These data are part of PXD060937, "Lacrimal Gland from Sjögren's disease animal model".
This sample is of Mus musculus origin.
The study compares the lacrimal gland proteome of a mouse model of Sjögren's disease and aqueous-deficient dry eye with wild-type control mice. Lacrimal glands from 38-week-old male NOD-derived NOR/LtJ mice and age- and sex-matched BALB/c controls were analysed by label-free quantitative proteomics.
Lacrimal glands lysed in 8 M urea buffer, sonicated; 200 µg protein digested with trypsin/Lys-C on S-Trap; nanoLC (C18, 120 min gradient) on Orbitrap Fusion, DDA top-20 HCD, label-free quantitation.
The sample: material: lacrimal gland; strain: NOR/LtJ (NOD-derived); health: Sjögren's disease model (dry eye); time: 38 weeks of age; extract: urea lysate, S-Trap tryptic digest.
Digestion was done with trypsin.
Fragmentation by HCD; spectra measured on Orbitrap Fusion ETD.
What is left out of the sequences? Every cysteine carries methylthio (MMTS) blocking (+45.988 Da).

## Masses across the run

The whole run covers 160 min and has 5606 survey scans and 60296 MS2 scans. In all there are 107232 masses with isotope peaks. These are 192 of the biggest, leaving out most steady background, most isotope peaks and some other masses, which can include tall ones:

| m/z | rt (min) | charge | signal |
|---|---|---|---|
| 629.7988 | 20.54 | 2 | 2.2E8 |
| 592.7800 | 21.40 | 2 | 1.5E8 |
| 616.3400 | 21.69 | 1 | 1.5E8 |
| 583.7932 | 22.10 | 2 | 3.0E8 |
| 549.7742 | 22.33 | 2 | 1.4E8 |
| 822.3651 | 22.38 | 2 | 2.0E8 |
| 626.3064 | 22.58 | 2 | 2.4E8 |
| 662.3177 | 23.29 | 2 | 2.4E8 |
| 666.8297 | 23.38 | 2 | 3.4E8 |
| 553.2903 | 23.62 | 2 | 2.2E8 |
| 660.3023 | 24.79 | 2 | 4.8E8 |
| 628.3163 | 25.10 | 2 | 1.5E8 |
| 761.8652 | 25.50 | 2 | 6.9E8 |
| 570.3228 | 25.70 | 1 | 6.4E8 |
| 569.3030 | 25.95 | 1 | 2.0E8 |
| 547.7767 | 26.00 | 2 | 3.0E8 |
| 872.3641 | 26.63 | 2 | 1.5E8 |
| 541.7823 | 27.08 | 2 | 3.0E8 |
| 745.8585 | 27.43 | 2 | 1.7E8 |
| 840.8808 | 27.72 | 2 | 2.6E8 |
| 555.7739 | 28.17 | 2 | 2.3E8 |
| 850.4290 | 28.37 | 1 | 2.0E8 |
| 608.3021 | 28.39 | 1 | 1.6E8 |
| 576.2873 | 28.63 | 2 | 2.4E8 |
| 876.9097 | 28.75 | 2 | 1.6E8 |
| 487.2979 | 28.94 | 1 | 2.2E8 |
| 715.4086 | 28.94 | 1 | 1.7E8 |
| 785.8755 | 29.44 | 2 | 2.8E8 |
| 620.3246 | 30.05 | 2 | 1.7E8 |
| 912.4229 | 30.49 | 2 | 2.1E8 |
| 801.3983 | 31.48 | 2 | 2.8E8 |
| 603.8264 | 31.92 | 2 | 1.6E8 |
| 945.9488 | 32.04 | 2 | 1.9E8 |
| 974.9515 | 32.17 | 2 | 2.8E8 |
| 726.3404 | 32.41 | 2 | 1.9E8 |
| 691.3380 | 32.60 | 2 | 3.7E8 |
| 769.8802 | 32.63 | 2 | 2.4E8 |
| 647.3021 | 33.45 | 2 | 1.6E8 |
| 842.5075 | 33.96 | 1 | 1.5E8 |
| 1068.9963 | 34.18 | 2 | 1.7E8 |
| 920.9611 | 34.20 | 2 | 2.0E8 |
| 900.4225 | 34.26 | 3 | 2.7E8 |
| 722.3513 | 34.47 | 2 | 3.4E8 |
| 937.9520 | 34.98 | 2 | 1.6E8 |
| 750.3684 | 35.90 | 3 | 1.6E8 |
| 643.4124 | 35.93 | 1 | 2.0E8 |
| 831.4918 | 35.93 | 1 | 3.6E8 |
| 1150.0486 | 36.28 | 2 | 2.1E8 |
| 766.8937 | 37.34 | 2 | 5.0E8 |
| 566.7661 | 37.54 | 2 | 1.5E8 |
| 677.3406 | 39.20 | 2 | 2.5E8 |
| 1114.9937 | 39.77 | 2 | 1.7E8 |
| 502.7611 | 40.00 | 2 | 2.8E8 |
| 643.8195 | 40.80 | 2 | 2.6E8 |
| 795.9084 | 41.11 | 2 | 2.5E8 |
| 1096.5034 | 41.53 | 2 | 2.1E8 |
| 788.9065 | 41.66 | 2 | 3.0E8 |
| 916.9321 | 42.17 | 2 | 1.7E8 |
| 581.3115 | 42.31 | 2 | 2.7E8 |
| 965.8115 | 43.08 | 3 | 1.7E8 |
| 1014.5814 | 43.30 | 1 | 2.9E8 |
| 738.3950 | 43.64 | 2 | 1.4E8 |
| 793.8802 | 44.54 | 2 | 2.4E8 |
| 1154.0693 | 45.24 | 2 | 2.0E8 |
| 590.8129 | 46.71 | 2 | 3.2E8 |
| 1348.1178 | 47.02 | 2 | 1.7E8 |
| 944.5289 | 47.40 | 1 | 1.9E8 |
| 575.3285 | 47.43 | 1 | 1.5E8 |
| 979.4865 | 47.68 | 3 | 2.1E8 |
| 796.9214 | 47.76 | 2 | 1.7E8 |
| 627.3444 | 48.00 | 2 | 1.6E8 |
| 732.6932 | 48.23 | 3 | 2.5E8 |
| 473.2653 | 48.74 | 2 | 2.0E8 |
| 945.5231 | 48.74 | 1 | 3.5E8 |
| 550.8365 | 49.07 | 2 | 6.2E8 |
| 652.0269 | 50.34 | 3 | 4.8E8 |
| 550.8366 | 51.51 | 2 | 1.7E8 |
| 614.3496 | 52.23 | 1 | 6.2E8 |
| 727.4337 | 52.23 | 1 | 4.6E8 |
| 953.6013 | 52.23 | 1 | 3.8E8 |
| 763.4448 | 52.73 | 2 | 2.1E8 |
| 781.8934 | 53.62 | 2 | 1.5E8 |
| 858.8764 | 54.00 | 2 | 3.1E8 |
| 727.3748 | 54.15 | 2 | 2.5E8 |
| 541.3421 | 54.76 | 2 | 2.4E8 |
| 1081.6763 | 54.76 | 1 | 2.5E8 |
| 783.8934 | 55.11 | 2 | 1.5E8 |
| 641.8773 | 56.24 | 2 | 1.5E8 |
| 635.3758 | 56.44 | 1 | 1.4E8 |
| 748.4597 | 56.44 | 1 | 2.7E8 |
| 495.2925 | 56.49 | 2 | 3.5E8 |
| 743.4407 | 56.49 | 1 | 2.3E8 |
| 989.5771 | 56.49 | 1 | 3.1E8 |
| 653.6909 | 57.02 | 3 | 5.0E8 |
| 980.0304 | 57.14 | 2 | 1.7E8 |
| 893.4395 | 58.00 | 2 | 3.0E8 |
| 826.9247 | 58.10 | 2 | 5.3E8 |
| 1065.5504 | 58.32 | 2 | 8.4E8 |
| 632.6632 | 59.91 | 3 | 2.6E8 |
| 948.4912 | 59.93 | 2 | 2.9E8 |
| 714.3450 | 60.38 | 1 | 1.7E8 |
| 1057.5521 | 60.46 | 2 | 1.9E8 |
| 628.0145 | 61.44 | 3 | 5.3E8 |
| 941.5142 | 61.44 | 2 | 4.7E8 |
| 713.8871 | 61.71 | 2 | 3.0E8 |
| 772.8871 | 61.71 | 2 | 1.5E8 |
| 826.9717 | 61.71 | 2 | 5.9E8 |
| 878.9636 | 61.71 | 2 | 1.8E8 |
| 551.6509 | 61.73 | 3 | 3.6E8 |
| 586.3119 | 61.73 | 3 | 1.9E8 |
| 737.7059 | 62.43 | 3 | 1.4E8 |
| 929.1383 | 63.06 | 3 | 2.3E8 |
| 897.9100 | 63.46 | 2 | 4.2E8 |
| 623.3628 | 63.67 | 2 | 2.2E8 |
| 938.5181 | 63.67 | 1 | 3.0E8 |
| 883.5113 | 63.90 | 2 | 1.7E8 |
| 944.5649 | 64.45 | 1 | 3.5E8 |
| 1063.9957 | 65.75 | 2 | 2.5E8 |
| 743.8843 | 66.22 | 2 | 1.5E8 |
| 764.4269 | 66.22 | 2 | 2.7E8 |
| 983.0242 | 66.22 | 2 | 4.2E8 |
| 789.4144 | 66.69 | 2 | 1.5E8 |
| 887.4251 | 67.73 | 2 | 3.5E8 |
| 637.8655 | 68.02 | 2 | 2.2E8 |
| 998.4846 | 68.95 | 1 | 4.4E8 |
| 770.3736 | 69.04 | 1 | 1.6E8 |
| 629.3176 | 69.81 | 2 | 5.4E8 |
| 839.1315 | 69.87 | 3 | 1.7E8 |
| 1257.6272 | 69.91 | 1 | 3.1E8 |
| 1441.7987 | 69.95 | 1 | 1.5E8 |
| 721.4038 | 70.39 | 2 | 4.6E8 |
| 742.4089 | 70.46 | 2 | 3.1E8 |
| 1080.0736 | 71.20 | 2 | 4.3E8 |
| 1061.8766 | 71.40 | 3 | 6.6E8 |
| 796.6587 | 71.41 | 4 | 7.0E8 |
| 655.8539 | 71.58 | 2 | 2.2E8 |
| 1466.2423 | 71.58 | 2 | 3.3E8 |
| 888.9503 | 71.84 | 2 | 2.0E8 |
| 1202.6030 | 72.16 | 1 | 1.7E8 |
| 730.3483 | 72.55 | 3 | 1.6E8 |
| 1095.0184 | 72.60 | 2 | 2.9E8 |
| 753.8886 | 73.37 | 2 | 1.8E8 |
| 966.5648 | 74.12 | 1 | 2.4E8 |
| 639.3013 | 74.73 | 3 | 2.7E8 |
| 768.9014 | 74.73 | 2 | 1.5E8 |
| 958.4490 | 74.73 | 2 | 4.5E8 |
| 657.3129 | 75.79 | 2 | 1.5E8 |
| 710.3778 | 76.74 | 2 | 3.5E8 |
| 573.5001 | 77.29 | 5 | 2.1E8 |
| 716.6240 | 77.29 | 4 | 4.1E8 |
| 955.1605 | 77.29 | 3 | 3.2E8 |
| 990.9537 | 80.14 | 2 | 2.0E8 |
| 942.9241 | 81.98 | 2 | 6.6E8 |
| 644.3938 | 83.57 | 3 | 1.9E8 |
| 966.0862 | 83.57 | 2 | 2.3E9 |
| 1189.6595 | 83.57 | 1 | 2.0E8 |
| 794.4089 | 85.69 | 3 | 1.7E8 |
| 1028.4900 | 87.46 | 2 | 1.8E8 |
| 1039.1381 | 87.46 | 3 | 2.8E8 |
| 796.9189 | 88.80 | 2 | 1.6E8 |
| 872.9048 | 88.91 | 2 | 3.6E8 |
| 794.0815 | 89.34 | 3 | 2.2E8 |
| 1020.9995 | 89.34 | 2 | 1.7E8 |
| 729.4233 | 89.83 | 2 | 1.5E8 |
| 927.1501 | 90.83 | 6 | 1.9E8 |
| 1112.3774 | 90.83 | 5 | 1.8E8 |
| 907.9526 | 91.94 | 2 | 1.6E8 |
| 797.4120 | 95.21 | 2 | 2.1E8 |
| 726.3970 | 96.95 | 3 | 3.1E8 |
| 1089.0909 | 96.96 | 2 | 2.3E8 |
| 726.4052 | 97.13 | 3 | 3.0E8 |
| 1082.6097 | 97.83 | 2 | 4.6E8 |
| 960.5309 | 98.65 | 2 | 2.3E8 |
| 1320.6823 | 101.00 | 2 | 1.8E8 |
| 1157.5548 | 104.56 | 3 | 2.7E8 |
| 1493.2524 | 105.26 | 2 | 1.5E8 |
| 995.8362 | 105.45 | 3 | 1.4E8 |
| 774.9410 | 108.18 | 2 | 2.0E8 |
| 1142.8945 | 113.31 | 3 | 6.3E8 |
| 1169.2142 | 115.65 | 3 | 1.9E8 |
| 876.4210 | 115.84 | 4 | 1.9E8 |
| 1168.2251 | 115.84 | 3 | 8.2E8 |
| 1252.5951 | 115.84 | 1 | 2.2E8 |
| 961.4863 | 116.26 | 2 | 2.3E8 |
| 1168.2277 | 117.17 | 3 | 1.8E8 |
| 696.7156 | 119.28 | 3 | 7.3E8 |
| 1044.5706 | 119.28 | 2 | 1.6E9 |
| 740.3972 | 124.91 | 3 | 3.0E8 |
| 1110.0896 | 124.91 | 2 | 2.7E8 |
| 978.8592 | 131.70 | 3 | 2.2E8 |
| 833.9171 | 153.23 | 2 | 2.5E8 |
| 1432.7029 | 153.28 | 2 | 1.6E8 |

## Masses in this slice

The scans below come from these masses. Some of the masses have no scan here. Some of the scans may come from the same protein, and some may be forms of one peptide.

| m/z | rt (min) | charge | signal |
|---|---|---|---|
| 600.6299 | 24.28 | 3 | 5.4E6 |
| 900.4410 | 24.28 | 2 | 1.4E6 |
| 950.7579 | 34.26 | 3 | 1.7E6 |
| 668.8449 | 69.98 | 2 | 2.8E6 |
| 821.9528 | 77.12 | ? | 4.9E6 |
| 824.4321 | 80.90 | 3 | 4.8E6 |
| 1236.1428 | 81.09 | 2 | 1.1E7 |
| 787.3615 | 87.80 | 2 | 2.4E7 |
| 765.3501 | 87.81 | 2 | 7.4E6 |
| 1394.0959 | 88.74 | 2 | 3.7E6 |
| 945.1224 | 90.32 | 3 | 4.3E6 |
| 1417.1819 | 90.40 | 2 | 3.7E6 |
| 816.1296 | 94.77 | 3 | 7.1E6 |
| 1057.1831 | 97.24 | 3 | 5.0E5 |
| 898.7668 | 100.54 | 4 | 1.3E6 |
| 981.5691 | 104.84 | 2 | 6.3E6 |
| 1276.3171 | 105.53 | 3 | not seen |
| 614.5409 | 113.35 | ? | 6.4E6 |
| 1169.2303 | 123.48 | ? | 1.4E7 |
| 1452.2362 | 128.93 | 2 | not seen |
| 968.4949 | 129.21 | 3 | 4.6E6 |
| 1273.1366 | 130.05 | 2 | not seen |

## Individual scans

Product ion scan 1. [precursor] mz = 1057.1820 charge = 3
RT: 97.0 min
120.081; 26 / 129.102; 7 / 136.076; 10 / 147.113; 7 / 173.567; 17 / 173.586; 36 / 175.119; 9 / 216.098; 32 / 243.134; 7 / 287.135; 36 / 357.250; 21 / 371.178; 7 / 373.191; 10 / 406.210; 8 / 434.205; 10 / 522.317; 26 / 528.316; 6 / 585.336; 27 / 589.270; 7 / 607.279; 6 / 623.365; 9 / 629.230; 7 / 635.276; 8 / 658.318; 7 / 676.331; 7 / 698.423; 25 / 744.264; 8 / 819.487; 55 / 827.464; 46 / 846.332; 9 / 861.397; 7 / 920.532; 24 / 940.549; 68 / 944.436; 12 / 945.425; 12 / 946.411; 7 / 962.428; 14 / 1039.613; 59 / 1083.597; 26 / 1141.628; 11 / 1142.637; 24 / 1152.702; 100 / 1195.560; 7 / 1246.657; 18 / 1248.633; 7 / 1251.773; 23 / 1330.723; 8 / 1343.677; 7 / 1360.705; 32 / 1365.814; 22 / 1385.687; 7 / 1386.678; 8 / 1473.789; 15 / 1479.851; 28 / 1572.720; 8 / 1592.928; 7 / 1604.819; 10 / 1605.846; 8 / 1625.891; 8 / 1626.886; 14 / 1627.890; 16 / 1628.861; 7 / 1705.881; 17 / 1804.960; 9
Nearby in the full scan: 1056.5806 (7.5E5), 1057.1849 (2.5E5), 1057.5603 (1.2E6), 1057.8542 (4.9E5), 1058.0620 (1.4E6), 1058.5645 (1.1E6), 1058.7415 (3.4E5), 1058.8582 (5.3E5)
Ranked matches:
* SQAFLEMASEEAAVTMINYYTPVTPHLR [99%]
From: Polypyrimidine tract-binding protein 3 (Ptbp3, Q8BHD7)
Identified fragments:
m/z 120.08: immonium F
m/z 136.08: immonium Y
m/z 175.12: y1
m/z 216.10: b2
m/z 287.14: b3
m/z 406.21: a4
m/z 434.21: b4
m/z 522.32: y4
m/z 623.37: y5
m/z 658.32: b6-H2O
m/z 676.33: b6
m/z 819.49: y7
m/z 920.53: y8
m/z 1083.60: y9
m/z 1246.66: y10
m/z 1343.68: y11-NH3
m/z 1360.71: y11
m/z 1473.79: y12
m/z 1604.82: y13
m/z 1705.88: y14
m/z 1804.96: y15

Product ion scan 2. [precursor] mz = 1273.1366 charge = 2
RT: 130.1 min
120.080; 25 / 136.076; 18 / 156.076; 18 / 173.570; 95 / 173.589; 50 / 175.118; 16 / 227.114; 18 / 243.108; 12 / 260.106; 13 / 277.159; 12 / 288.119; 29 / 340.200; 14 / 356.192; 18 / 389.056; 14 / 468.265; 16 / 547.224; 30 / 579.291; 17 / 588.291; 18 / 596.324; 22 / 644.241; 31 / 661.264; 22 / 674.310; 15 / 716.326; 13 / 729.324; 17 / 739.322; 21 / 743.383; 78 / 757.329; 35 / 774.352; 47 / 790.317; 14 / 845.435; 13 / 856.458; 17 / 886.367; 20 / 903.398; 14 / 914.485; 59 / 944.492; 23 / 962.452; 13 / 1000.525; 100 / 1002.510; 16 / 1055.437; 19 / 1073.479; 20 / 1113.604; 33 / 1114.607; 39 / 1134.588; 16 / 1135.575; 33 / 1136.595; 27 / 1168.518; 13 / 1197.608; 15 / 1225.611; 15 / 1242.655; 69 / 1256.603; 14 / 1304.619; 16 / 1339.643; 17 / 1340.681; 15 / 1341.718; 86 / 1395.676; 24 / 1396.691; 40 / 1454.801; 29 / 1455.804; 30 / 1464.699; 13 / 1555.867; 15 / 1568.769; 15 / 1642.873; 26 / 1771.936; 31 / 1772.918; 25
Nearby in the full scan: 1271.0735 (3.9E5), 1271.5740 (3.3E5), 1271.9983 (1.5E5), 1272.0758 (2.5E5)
Ranked matches:
* ADTMQNIESTIVELGSIFQQLAH [99%]
From: Syntaxin-5 (Stx5, Q8K1E0)
Identified fragments:
m/z 120.08: immonium F
m/z 156.08: y1
m/z 227.11: y2
m/z 243.11: internal-QN
m/z 260.11: internal-MQ
m/z 288.12: b3
m/z 340.20: y3
m/z 356.19: internal-QNI
m/z 468.27: y4
m/z 547.22: b5
m/z 579.29: y5-NH3
m/z 596.32: y5
m/z 644.24: b6-NH3
m/z 661.26: b6
m/z 743.38: y6
m/z 757.33: b7-NH3
m/z 774.35: b7
m/z 856.46: y7
m/z 886.37: b8-NH3
m/z 903.40: b8
m/z 1000.53: y9
m/z 1113.60: y10
m/z 1114.61: y10 iso1
m/z 1225.61: y11-NH3
m/z 1242.66: y11
m/z 1341.72: y12
m/z 1454.80: y13
m/z 1455.80: y13 iso1
m/z 1555.87: y14
m/z 1642.87: y15
m/z 1771.94: y16

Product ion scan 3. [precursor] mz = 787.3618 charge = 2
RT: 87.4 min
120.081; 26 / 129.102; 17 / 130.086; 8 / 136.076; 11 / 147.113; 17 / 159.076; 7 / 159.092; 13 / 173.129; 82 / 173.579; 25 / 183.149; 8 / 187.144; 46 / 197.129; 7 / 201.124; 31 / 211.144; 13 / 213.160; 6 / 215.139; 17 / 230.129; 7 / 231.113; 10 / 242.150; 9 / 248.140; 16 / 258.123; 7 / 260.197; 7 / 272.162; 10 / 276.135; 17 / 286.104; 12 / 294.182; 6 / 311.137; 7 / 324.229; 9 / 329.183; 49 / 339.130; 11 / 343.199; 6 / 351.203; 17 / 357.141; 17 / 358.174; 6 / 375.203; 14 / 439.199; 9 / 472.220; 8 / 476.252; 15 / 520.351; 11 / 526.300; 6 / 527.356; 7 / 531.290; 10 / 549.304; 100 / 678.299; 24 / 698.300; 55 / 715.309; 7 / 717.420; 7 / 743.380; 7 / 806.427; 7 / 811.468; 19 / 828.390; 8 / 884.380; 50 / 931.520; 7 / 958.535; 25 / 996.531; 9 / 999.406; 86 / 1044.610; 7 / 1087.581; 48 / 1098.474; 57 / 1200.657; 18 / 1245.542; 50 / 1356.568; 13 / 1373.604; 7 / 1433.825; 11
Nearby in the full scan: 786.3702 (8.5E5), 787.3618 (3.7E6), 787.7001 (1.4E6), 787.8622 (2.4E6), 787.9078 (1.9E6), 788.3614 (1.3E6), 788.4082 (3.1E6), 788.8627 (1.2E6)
Ranked matches:
* SIQFVDWCPTGFK [99%]
From: Tubulin alpha-1B chain (Tuba1b, P05213) (or a close relative)
Identified fragments:
m/z 120.08: immonium F
m/z 129.10: y1-H2O
m/z 130.09: y1-NH3
m/z 147.11: y1
m/z 159.08: internal-TG
m/z 159.09: immonium W
m/z 173.13: a2
m/z 201.12: b2
m/z 242.15: internal-IQ
m/z 248.14: internal-QF-CO
m/z 276.14: internal-QF
m/z 294.18: y2
m/z 329.18: b3
m/z 351.20: y3
m/z 375.20: internal-QFV
m/z 476.25: b4
m/z 531.29: y5-H2O
m/z 549.30: y5
m/z 678.30: y11-H2O++
m/z 698.30: y6
m/z 884.38: y7
m/z 999.41: y8
m/z 1098.47: y9
m/z 1245.54: y10
m/z 1356.57: y11-NH3
m/z 1373.60: y11

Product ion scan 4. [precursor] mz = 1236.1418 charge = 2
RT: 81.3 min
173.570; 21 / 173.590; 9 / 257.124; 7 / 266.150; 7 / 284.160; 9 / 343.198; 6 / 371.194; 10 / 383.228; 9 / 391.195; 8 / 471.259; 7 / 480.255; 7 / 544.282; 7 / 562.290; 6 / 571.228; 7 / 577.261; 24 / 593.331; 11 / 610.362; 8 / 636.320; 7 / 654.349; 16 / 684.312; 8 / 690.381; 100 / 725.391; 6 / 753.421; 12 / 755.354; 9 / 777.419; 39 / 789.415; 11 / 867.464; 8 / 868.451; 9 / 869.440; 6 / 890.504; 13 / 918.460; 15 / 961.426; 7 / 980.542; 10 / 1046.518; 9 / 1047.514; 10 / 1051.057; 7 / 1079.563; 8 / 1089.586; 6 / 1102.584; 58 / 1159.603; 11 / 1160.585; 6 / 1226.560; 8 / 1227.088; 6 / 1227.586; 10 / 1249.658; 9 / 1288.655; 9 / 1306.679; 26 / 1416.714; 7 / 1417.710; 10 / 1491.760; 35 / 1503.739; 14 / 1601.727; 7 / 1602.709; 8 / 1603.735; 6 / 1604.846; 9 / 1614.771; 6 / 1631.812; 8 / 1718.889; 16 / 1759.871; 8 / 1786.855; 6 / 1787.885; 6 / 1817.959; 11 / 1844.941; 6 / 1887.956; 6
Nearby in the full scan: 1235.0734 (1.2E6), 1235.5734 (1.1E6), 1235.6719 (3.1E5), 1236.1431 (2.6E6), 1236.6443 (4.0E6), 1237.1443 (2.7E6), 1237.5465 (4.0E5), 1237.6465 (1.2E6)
Ranked matches:
* LAADPSVVNLGQGFPDISPPSYVK [99%]
From: Kynurenine--oxoglutarate transaminase 3 (Kyat3, Q71RI9)
Identified fragments:
m/z 266.15: internal-PSV-H2O
m/z 284.16: internal-PSV
m/z 343.20: a4
m/z 371.19: b4
m/z 383.23: internal-PSVV
m/z 544.28: internal-PPSYV
m/z 593.33: y5
m/z 610.36: internal-PSVVNL
m/z 654.35: b7
m/z 690.38: y6
m/z 753.42: b8
m/z 777.42: y7
m/z 867.46: b9
m/z 890.50: y8
m/z 980.54: b10
m/z 1051.06: y20++
m/z 1102.58: y10
m/z 1249.66: y11
m/z 1288.66: y12-H2O
m/z 1306.68: y12
m/z 1416.71: y13-H2O
m/z 1417.71: y13-NH3
m/z 1491.76: y14
m/z 1604.85: y15
m/z 1718.89: y16
m/z 1817.96: y17
Another precursor seems to contribute: DNFHGLAIFLDTYPNDETTER (2+), giving b5 571.23, b6 684.31, b7 755.35, y8 961.43

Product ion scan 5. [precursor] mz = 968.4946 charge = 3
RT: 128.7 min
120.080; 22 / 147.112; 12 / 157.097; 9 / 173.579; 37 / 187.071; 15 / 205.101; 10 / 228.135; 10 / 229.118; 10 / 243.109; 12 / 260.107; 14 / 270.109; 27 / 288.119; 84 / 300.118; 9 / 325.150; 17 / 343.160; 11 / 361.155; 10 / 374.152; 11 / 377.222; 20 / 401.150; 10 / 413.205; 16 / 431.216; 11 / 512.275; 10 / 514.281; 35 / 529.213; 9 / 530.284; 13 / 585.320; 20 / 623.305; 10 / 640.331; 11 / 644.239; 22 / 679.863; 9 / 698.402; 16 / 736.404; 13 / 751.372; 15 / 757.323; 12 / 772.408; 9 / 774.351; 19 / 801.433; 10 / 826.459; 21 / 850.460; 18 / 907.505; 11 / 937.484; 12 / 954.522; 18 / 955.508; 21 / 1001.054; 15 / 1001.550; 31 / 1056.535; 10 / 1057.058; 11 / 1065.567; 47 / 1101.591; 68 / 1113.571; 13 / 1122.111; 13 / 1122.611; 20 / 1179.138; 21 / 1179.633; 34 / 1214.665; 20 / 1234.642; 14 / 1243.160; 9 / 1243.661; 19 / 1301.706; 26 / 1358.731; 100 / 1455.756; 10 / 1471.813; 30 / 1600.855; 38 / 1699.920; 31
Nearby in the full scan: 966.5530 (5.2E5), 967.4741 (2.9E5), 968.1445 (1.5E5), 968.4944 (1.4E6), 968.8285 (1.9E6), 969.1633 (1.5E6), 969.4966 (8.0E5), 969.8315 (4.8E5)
Against scan 2, this peptide measures about 358.20 Da heavier. Recurring here: that scan's b3 and b7. Moved by the same mass: that scan's y1 to 514.28 (y4 here), y2 to 585.32 (y5 here), y3 to 698.40 (y6 here), y4 to 826.46 (y7 here), y5 to 954.52 (y8 here).
Ranked matches:
* ADTMQNIESTIVELGSIFQQLAHMVK [99%]
From: Syntaxin-5 (Stx5, Q8K1E0)
Identified fragments:
m/z 120.08: immonium F
m/z 147.11: y1
m/z 187.07: b2
m/z 228.14: internal-NI
m/z 229.12: internal-VE
m/z 243.11: internal-QN
m/z 260.11: internal-MQ
m/z 270.11: b3-H2O
m/z 288.12: b3
m/z 361.16: internal-TMQ
m/z 374.15: internal-MQN
m/z 377.22: y3
m/z 401.15: b4-H2O
m/z 431.22: internal-IEST
m/z 514.28: y4
m/z 529.21: b5-H2O
m/z 585.32: y5
m/z 644.24: b6-NH3
m/z 679.86: y12++
m/z 698.40: y6
m/z 736.40: y13++
m/z 757.32: b7-NH3
m/z 774.35: b7
m/z 826.46: y7
m/z 850.46: y15++
m/z 937.48: y8-NH3
m/z 954.52: y8
m/z 1001.05: y18++
m/z 1001.55: y18++ iso1
m/z 1057.06: y19-NH3++
m/z 1065.57: y19++
m/z 1101.59: y9
m/z 1122.11: y20++
m/z 1122.61: y20++ iso1
m/z 1179.14: y21++
m/z 1179.63: y21++ iso1
m/z 1214.67: y10
m/z 1234.64: y22-NH3++
m/z 1243.16: y22++
m/z 1243.66: y22++ iso1
m/z 1301.71: y11
m/z 1358.73: y12
m/z 1471.81: y13
m/z 1600.86: y14
m/z 1699.92: y15

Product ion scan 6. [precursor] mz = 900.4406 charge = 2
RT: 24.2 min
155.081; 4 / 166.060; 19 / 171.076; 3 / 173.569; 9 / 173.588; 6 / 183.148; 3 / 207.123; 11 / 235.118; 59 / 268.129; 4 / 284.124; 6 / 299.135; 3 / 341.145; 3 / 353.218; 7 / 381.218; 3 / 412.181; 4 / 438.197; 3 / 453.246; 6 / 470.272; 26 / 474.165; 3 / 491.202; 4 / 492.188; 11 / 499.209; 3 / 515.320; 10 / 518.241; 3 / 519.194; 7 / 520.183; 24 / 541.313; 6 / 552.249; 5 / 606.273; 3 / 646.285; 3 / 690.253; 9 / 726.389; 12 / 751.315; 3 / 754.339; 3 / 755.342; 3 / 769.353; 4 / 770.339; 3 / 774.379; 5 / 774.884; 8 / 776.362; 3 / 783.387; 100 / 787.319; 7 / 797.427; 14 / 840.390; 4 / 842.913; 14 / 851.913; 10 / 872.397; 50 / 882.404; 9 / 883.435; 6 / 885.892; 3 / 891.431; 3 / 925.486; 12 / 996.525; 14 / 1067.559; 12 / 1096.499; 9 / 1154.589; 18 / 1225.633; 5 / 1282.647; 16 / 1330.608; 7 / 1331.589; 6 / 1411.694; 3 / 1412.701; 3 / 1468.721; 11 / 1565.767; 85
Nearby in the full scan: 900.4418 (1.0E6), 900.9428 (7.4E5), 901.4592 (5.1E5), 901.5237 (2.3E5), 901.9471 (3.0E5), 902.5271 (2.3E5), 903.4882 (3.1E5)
Ranked matches:
* PHPGEGASAAQAGGAAPPTR [99%]
From: Coatomer subunit zeta-2 (Copz2, Q9JHH9)
Identified fragments:
m/z 155.08: internal-PG
m/z 207.12: a2
m/z 235.12: b2
m/z 284.12: internal-PGE
m/z 341.15: internal-PGEG
m/z 412.18: internal-PGEGA
m/z 438.20: b10++
m/z 453.25: y4-NH3
m/z 470.27: y4
m/z 518.24: b5
m/z 541.31: y5
m/z 646.29: b7
m/z 726.39: y8
m/z 754.34: b18-NH3++
m/z 774.38: y18-H2O++
m/z 774.88: y18-NH3++
m/z 783.39: y18++
m/z 797.43: y9
m/z 842.91: y19-H2O++
m/z 851.91: y19++
m/z 891.43: precursor-H2O++
m/z 925.49: y10
m/z 996.53: y11
m/z 1067.56: y12
m/z 1154.59: y13
m/z 1225.63: y14
m/z 1282.65: y15
m/z 1330.61: b16
m/z 1411.69: y16
m/z 1412.70: y16 iso1
m/z 1468.72: y17
m/z 1565.77: y18

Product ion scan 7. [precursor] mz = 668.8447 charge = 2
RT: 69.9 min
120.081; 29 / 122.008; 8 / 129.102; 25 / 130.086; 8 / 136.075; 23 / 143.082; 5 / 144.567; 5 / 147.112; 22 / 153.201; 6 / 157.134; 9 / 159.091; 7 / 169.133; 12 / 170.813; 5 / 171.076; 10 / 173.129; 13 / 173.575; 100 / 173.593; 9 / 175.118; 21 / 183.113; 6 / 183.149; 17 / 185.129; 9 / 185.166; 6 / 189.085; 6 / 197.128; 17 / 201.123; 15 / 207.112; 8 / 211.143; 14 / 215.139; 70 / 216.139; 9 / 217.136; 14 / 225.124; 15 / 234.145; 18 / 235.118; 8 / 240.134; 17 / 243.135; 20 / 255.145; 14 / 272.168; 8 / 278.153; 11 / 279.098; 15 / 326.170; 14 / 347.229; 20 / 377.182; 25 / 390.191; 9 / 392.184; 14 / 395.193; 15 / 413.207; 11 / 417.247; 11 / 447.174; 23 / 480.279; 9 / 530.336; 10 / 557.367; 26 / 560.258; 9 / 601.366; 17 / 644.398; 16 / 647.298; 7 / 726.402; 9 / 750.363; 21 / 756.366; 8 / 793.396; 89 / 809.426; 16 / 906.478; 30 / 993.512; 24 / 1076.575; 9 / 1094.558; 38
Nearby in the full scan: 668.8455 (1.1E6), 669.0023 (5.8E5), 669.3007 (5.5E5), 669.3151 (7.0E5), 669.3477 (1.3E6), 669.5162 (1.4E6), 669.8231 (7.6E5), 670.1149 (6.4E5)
Ranked matches:
* ELTSICSPIISK [99%]
From: Heat shock 70 kDa protein 4 (Hspa4, Q61316)
Identified fragments:
m/z 129.10: y1-H2O
m/z 130.09: y1-NH3
m/z 147.11: y1
m/z 215.14: a2
m/z 225.12: b2-H2O
m/z 234.15: y2
m/z 243.14: b2
m/z 326.17: b3-H2O
m/z 347.23: y3
m/z 413.21: b4-H2O
m/z 447.17: internal-ICSP
m/z 557.37: y5
m/z 644.40: y6
m/z 793.40: y7
m/z 906.48: y8
m/z 993.51: y9
m/z 1094.56: y10

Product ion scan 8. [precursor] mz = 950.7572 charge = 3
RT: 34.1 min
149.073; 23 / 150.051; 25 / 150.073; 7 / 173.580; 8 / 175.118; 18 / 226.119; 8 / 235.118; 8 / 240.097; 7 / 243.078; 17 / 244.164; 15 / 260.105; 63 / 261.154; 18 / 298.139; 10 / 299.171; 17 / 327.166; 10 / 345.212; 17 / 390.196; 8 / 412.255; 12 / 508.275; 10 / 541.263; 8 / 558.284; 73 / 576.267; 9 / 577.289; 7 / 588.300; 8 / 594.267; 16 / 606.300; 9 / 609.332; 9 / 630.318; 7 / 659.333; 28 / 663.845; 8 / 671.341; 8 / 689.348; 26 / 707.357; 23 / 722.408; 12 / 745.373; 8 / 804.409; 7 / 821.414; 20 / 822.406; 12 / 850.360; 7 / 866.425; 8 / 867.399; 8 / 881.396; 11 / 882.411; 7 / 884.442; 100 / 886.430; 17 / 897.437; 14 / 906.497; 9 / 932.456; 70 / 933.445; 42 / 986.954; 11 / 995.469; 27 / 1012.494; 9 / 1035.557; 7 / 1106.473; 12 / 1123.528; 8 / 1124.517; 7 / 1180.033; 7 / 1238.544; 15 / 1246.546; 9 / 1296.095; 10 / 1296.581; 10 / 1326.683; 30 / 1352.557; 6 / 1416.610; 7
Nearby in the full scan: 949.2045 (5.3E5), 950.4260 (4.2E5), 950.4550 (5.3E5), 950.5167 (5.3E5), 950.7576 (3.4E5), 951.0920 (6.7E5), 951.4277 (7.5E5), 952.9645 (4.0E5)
Ranked matches:
* MQVDQEEPHTEEQQQQPQTPAENK picked at isotope +1 [55%]
* MQVDQEEPHTEEQQQ[Deamidated]QPQTPAENK [15%]
* MQVDQ[Deamidated]EEPHTEEQQQQPQTPAENK [5%]
* MQVDQEEPHTEEQ[Deamidated]QQQPQTPAENK [5%]
From: Heat shock 70 kDa protein 4 (Hspa4, Q61316)
Identified fragments, taking the likeliest candidate:
m/z 243.08: b2-NH3
m/z 260.11: b2
m/z 261.15: y2
m/z 298.14: internal-PAE
m/z 327.17: internal-PQT
m/z 390.20: y3
m/z 541.26: y5-NH3
m/z 558.28: y5
m/z 659.33: y6
m/z 866.43: y8-H2O
m/z 884.44: y8
m/z 986.95: y17-NH3++
m/z 995.47: y17++
m/z 1012.49: y9
m/z 1123.53: y10-NH3

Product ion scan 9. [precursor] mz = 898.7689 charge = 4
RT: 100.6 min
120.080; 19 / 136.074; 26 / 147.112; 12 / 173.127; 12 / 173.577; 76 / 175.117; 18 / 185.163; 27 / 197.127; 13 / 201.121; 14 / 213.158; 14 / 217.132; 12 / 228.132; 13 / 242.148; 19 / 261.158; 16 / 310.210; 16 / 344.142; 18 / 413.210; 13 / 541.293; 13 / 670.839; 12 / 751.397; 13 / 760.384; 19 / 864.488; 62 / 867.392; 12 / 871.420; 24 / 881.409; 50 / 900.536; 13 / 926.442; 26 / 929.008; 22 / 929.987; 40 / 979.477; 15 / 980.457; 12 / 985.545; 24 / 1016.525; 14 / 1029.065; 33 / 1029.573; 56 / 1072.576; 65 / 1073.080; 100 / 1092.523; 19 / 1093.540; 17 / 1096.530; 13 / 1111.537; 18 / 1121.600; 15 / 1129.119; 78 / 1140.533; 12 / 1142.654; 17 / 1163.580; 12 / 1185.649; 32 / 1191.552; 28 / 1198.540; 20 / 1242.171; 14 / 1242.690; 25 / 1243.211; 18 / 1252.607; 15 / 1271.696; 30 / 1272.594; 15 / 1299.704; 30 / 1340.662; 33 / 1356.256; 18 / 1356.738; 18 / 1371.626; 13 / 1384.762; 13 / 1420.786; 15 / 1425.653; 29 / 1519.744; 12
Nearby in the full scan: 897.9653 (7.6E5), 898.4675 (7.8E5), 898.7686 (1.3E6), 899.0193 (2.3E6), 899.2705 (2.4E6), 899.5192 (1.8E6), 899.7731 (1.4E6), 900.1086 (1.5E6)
Ranked matches:
* VLQEGLLQLDLILSSLEPLHRPIESPGGSVLLR [90%]
From: E3 ubiquitin-protein ligase HUWE1 (Huwe1, Q7TMY8)
Identified fragments:
m/z 175.12: y1
m/z 185.16: a2
m/z 213.16: b2
m/z 864.49: y16++
m/z 929.01: y17++
m/z 985.55: y18++
m/z 1029.07: y19++
m/z 1029.57: y19++ iso1
m/z 1072.58: y20++
m/z 1073.08: y20++ iso1
m/z 1129.12: y21++
m/z 1185.65: y22++
m/z 1299.70: y24++
m/z 1356.26: y25++

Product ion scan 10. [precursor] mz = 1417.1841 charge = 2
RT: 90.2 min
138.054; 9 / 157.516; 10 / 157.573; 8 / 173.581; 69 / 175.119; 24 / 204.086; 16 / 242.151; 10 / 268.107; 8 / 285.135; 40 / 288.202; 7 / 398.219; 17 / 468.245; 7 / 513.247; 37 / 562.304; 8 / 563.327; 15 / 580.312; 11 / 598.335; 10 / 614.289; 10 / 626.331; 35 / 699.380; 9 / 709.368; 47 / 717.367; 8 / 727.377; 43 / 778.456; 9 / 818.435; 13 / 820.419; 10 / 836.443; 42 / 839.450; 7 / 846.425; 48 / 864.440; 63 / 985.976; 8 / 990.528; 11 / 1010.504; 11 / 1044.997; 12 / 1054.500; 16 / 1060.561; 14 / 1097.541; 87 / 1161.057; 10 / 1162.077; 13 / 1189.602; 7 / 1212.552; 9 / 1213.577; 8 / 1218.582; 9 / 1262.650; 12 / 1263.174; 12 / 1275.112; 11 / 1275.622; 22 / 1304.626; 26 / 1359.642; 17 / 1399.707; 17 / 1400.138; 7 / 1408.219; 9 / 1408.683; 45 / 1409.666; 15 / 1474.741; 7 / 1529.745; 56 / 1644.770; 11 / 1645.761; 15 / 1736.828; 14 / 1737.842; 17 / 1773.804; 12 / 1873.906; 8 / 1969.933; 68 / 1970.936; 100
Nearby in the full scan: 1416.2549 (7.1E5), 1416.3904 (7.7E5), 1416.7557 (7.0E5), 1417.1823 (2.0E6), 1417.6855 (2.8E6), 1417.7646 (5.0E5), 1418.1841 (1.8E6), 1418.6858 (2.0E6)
Ranked matches:
* FHLDLTHPVEDGIFDSGNFEQFLR [99%]
From: Ribosomal protein eL22-like 1 (Rpl22l1, Q9D7S7)
Identified fragments:
m/z 175.12: y1
m/z 285.14: b2
m/z 288.20: y2
m/z 398.22: b3
m/z 513.25: b4
m/z 563.33: y4
m/z 598.34: a5
m/z 626.33: b5
m/z 699.38: a6
m/z 709.37: b6-H2O
m/z 727.38: b6
m/z 836.44: a7
m/z 839.45: y6
m/z 846.43: b7-H2O
m/z 864.44: b7
m/z 1010.50: y8
m/z 1045.00: y18-H2O++
m/z 1060.56: b9
m/z 1097.54: y9
m/z 1161.06: y20++
m/z 1189.60: b10
m/z 1212.55: y10
m/z 1218.58: y21++
m/z 1275.11: y22++
m/z 1275.62: y22++ iso1
m/z 1304.63: b11
m/z 1359.64: y11
m/z 1408.68: precursor-NH3++
m/z 1474.74: b13
m/z 1529.75: y13
m/z 1644.77: y14
m/z 1645.76: y14 iso1
m/z 1736.83: b15
m/z 1737.84: b15 iso1
m/z 1773.80: y15
m/z 1969.93: y17
m/z 1970.94: y17 iso1

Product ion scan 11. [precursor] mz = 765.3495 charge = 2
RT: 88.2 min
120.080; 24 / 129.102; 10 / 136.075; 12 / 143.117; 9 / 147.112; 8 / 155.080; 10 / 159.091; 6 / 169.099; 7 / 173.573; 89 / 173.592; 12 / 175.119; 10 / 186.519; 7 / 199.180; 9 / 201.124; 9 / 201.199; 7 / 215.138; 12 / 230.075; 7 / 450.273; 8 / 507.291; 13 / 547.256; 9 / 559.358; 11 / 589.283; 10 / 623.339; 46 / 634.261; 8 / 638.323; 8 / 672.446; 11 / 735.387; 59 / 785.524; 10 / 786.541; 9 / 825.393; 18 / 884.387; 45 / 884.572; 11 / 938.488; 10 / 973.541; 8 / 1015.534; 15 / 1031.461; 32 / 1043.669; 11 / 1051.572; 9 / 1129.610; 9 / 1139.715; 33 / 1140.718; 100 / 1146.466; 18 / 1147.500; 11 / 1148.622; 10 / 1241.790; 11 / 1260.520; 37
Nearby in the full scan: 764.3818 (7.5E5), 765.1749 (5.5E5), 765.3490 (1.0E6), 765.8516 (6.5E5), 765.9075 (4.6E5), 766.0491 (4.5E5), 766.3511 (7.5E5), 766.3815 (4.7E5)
Ranked matches:
* VGINDFCPMGFGVK [99%]
From: Biglycan (Bgn, P28653)
Identified fragments:
m/z 120.08: immonium F
m/z 129.10: a2
m/z 147.11: y1
m/z 450.27: y4
m/z 507.29: y5
m/z 589.28: internal-PMGFGV
m/z 638.32: y6
m/z 735.39: y7
m/z 884.39: y8
m/z 1031.46: y9
m/z 1146.47: y10
m/z 1260.52: y11

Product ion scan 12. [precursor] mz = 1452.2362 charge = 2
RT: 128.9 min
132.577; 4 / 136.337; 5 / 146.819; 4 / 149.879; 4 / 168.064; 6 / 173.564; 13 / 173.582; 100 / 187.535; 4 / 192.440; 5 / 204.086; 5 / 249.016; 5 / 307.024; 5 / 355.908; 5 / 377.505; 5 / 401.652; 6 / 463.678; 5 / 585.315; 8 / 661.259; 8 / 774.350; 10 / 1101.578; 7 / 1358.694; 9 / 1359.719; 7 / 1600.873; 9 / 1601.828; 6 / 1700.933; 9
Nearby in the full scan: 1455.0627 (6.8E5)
The same neutral mass as scan 5, in a different charge state and at about the same time. The peaks in common include that scan's b7, y5, y9 and y14.
Ranked matches:
* ADTMQNIESTIVELGSIFQQLAHMVK [60%]
From: Syntaxin-5 (Stx5, Q8K1E0), if the peptide is right
Identified fragments:
m/z 585.32: y5
m/z 661.26: b6
m/z 774.35: b7
m/z 1101.58: y9
m/z 1600.87: y14

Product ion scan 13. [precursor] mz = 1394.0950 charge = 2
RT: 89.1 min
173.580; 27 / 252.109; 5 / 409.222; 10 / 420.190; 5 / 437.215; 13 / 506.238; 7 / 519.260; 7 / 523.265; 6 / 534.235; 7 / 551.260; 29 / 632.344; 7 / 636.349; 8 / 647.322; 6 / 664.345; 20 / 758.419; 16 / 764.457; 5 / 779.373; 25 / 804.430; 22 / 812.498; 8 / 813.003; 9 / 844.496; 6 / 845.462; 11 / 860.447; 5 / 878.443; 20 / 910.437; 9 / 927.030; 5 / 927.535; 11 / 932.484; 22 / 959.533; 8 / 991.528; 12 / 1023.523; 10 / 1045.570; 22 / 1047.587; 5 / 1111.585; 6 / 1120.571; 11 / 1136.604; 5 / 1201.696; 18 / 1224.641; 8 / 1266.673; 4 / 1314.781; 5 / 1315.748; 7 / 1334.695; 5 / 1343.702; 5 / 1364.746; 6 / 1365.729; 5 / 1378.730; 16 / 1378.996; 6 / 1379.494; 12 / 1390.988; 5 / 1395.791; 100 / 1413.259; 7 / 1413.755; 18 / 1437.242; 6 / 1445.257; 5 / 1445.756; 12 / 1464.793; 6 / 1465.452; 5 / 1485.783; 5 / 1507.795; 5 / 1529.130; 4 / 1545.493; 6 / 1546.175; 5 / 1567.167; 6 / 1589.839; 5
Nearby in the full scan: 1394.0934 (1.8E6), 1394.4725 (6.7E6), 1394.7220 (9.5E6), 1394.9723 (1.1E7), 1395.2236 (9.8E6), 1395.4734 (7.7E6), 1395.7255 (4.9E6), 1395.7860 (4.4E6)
Ranked matches:
* NMNCIEMGGNPLENSGFEPGAFDGLK [60%]
From: Biglycan (Bgn, P28653), if the peptide is right
Identified fragments:
m/z 632.34: y6-H2O
m/z 804.43: y8

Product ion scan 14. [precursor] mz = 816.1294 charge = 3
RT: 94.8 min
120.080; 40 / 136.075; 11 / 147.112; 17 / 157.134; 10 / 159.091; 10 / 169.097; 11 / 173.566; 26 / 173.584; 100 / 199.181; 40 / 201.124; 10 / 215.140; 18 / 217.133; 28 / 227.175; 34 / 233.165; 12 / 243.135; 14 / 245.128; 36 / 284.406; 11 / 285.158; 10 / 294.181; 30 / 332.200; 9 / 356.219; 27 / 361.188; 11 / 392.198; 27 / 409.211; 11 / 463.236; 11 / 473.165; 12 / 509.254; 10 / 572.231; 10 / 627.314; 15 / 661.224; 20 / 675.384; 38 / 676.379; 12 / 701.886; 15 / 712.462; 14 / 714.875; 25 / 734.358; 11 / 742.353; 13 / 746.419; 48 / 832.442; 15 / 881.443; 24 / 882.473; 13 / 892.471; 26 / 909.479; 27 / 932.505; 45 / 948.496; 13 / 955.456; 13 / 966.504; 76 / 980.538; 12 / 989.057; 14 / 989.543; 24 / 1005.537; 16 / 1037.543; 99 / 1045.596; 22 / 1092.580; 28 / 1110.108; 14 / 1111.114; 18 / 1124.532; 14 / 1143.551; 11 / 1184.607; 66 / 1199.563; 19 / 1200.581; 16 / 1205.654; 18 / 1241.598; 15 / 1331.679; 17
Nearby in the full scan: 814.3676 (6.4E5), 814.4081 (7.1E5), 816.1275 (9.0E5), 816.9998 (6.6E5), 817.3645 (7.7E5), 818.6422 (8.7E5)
Ranked matches: unidentified

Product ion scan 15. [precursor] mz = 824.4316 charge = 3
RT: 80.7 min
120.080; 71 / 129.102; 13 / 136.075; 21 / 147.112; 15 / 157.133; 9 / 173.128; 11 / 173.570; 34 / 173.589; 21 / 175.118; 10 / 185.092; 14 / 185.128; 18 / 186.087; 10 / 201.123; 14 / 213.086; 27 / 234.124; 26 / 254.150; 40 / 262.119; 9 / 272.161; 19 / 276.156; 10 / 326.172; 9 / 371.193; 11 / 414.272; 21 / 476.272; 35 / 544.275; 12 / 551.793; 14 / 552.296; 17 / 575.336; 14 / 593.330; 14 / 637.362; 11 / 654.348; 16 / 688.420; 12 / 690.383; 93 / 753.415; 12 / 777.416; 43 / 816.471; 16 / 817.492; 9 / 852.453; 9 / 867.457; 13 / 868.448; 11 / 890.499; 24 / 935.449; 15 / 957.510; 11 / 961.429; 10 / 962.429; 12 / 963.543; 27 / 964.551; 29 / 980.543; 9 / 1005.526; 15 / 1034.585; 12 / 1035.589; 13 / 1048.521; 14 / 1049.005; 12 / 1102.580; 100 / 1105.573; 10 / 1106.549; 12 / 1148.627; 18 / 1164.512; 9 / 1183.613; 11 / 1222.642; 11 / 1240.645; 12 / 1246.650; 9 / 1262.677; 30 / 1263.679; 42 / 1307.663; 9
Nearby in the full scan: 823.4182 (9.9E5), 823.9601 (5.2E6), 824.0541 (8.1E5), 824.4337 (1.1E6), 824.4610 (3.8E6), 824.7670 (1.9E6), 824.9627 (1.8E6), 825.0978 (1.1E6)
Same neutral mass as scan 4, in a different charge state. The peaks in common include that scan's b8, b9, b10, y5, y6, y7, y8 and y10.
Ranked matches:
* LAADPSVVNLGQGFPDISPPSYVK [99%]
From: Kynurenine--oxoglutarate transaminase 3 (Kyat3, Q71RI9)
Identified fragments:
m/z 120.08: immonium F
m/z 129.10: y1-H2O
m/z 136.08: immonium Y
m/z 147.11: y1
m/z 157.13: a2
m/z 173.13: internal-IS-CO
m/z 185.09: internal-PS
m/z 185.13: b2
m/z 186.09: internal-GQ
m/z 201.12: internal-IS
m/z 213.09: internal-DP
m/z 326.17: internal-PDI
m/z 371.19: b4
m/z 544.28: internal-PPSYV
m/z 551.79: y10++
m/z 552.30: y10++ iso1
m/z 593.33: y5
m/z 654.35: b7
m/z 690.38: y6
m/z 753.42: b8
m/z 777.42: y7
m/z 867.46: b9
m/z 890.50: y8
m/z 980.54: b10
m/z 1005.53: y9
m/z 1102.58: y10
m/z 1222.64: b13
Another precursor seems to contribute: ASLINNAFQLVSIEK (2+), giving b3 272.16, y2 276.16, y4 476.27, y5 575.34, y6 688.42, y9 1034.59, y10 1148.63, y11 1262.68

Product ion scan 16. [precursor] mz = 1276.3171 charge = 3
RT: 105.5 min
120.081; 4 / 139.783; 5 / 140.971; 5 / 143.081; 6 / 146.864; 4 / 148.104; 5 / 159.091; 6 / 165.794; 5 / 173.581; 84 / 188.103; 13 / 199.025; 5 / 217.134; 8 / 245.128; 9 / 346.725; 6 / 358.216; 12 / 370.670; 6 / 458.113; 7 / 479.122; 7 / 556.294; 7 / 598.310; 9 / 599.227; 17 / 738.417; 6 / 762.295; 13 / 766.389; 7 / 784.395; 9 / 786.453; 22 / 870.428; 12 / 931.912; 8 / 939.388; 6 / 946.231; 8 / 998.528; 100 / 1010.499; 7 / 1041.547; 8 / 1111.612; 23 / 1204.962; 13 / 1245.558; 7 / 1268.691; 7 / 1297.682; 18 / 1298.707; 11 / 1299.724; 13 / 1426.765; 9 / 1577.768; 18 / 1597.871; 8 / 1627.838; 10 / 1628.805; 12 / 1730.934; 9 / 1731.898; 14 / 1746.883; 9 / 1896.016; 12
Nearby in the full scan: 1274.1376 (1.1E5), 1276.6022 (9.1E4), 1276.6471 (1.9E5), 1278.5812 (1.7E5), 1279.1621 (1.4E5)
Ranked matches:
* NTPFLYDLVMTHALEWPSLTAQ[Deamidated]WLPDVTRPEGK [40%]
* NTPFLYDLVMTHALEWPSLTAQWLPDVTRPEGK picked at isotope +1 [15%]
From: Histone-binding protein RBBP4 (Rbbp4, Q60972), if the peptide is right
Identified fragments, taking the likeliest candidate:
m/z 120.08: immonium F
m/z 159.09: immonium W
m/z 188.10: a2
m/z 358.22: internal-PFL
m/z 786.45: y7
m/z 998.53: y9
m/z 1041.55: y18++
m/z 1111.61: y10
m/z 1297.68: y11
m/z 1426.77: y12
m/z 1627.84: y28++
m/z 1896.02: y17

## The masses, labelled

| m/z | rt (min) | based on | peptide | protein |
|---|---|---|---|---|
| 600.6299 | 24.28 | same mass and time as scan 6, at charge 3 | PHPGEGASAAQAGGAAPPTR | Copz2 |
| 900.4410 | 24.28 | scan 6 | PHPGEGASAAQAGGAAPPTR | Copz2 |
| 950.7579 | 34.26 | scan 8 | MQVDQEEPHTEEQQQQPQTPAENK picked at isotope +1 (modification uncertain) | Hspa4 |
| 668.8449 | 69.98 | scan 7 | ELTSICSPIISK | Hspa4 |
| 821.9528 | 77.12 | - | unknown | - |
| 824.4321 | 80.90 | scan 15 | LAADPSVVNLGQGFPDISPPSYVK | Kyat3 |
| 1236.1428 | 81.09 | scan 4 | LAADPSVVNLGQGFPDISPPSYVK | Kyat3 |
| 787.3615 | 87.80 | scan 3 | SIQFVDWCPTGFK | Tuba1b (or a close relative) |
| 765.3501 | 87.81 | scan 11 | VGINDFCPMGFGVK | Bgn |
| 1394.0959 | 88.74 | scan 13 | NMNCIEMGGNPLENSGFEPGAFDGLK (uncertain) | Bgn, if the peptide is right |
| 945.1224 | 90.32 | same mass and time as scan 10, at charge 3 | FHLDLTHPVEDGIFDSGNFEQFLR | Rpl22l1 |
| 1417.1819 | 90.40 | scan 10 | FHLDLTHPVEDGIFDSGNFEQFLR | Rpl22l1 |
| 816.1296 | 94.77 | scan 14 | unknown | - |
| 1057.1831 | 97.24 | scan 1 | SQAFLEMASEEAAVTMINYYTPVTPHLR | Ptbp3 |
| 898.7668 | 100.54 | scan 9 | VLQEGLLQLDLILSSLEPLHRPIESPGGSVLLR | Huwe1 |
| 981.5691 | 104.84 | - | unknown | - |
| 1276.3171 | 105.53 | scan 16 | NTPFLYDLVMTHALEWPSLTAQ[Deamidated]WLPDVTRPEGK (only a guess) | Rbbp4, if the peptide is right |
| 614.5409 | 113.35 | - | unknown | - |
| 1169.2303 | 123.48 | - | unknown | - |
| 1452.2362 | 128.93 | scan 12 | ADTMQNIESTIVELGSIFQQLAHMVK (uncertain) | Stx5, if the peptide is right |
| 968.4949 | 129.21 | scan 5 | ADTMQNIESTIVELGSIFQQLAHMVK | Stx5 |
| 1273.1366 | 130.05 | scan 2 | ADTMQNIESTIVELGSIFQQLAH | Stx5 |

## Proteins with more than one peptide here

- Scans 2 and 5: 2 peptides of Syntaxin-5 (Stx5, Q8K1E0). These scans cover residues 270-295 of its 355 residues. Scan 12 may belong here too.
- Scans 7 and 8: 2 peptides of Heat shock 70 kDa protein 4 (Hspa4, Q61316). These scans cover residues 522-545 and 775-786 of its 841 residues.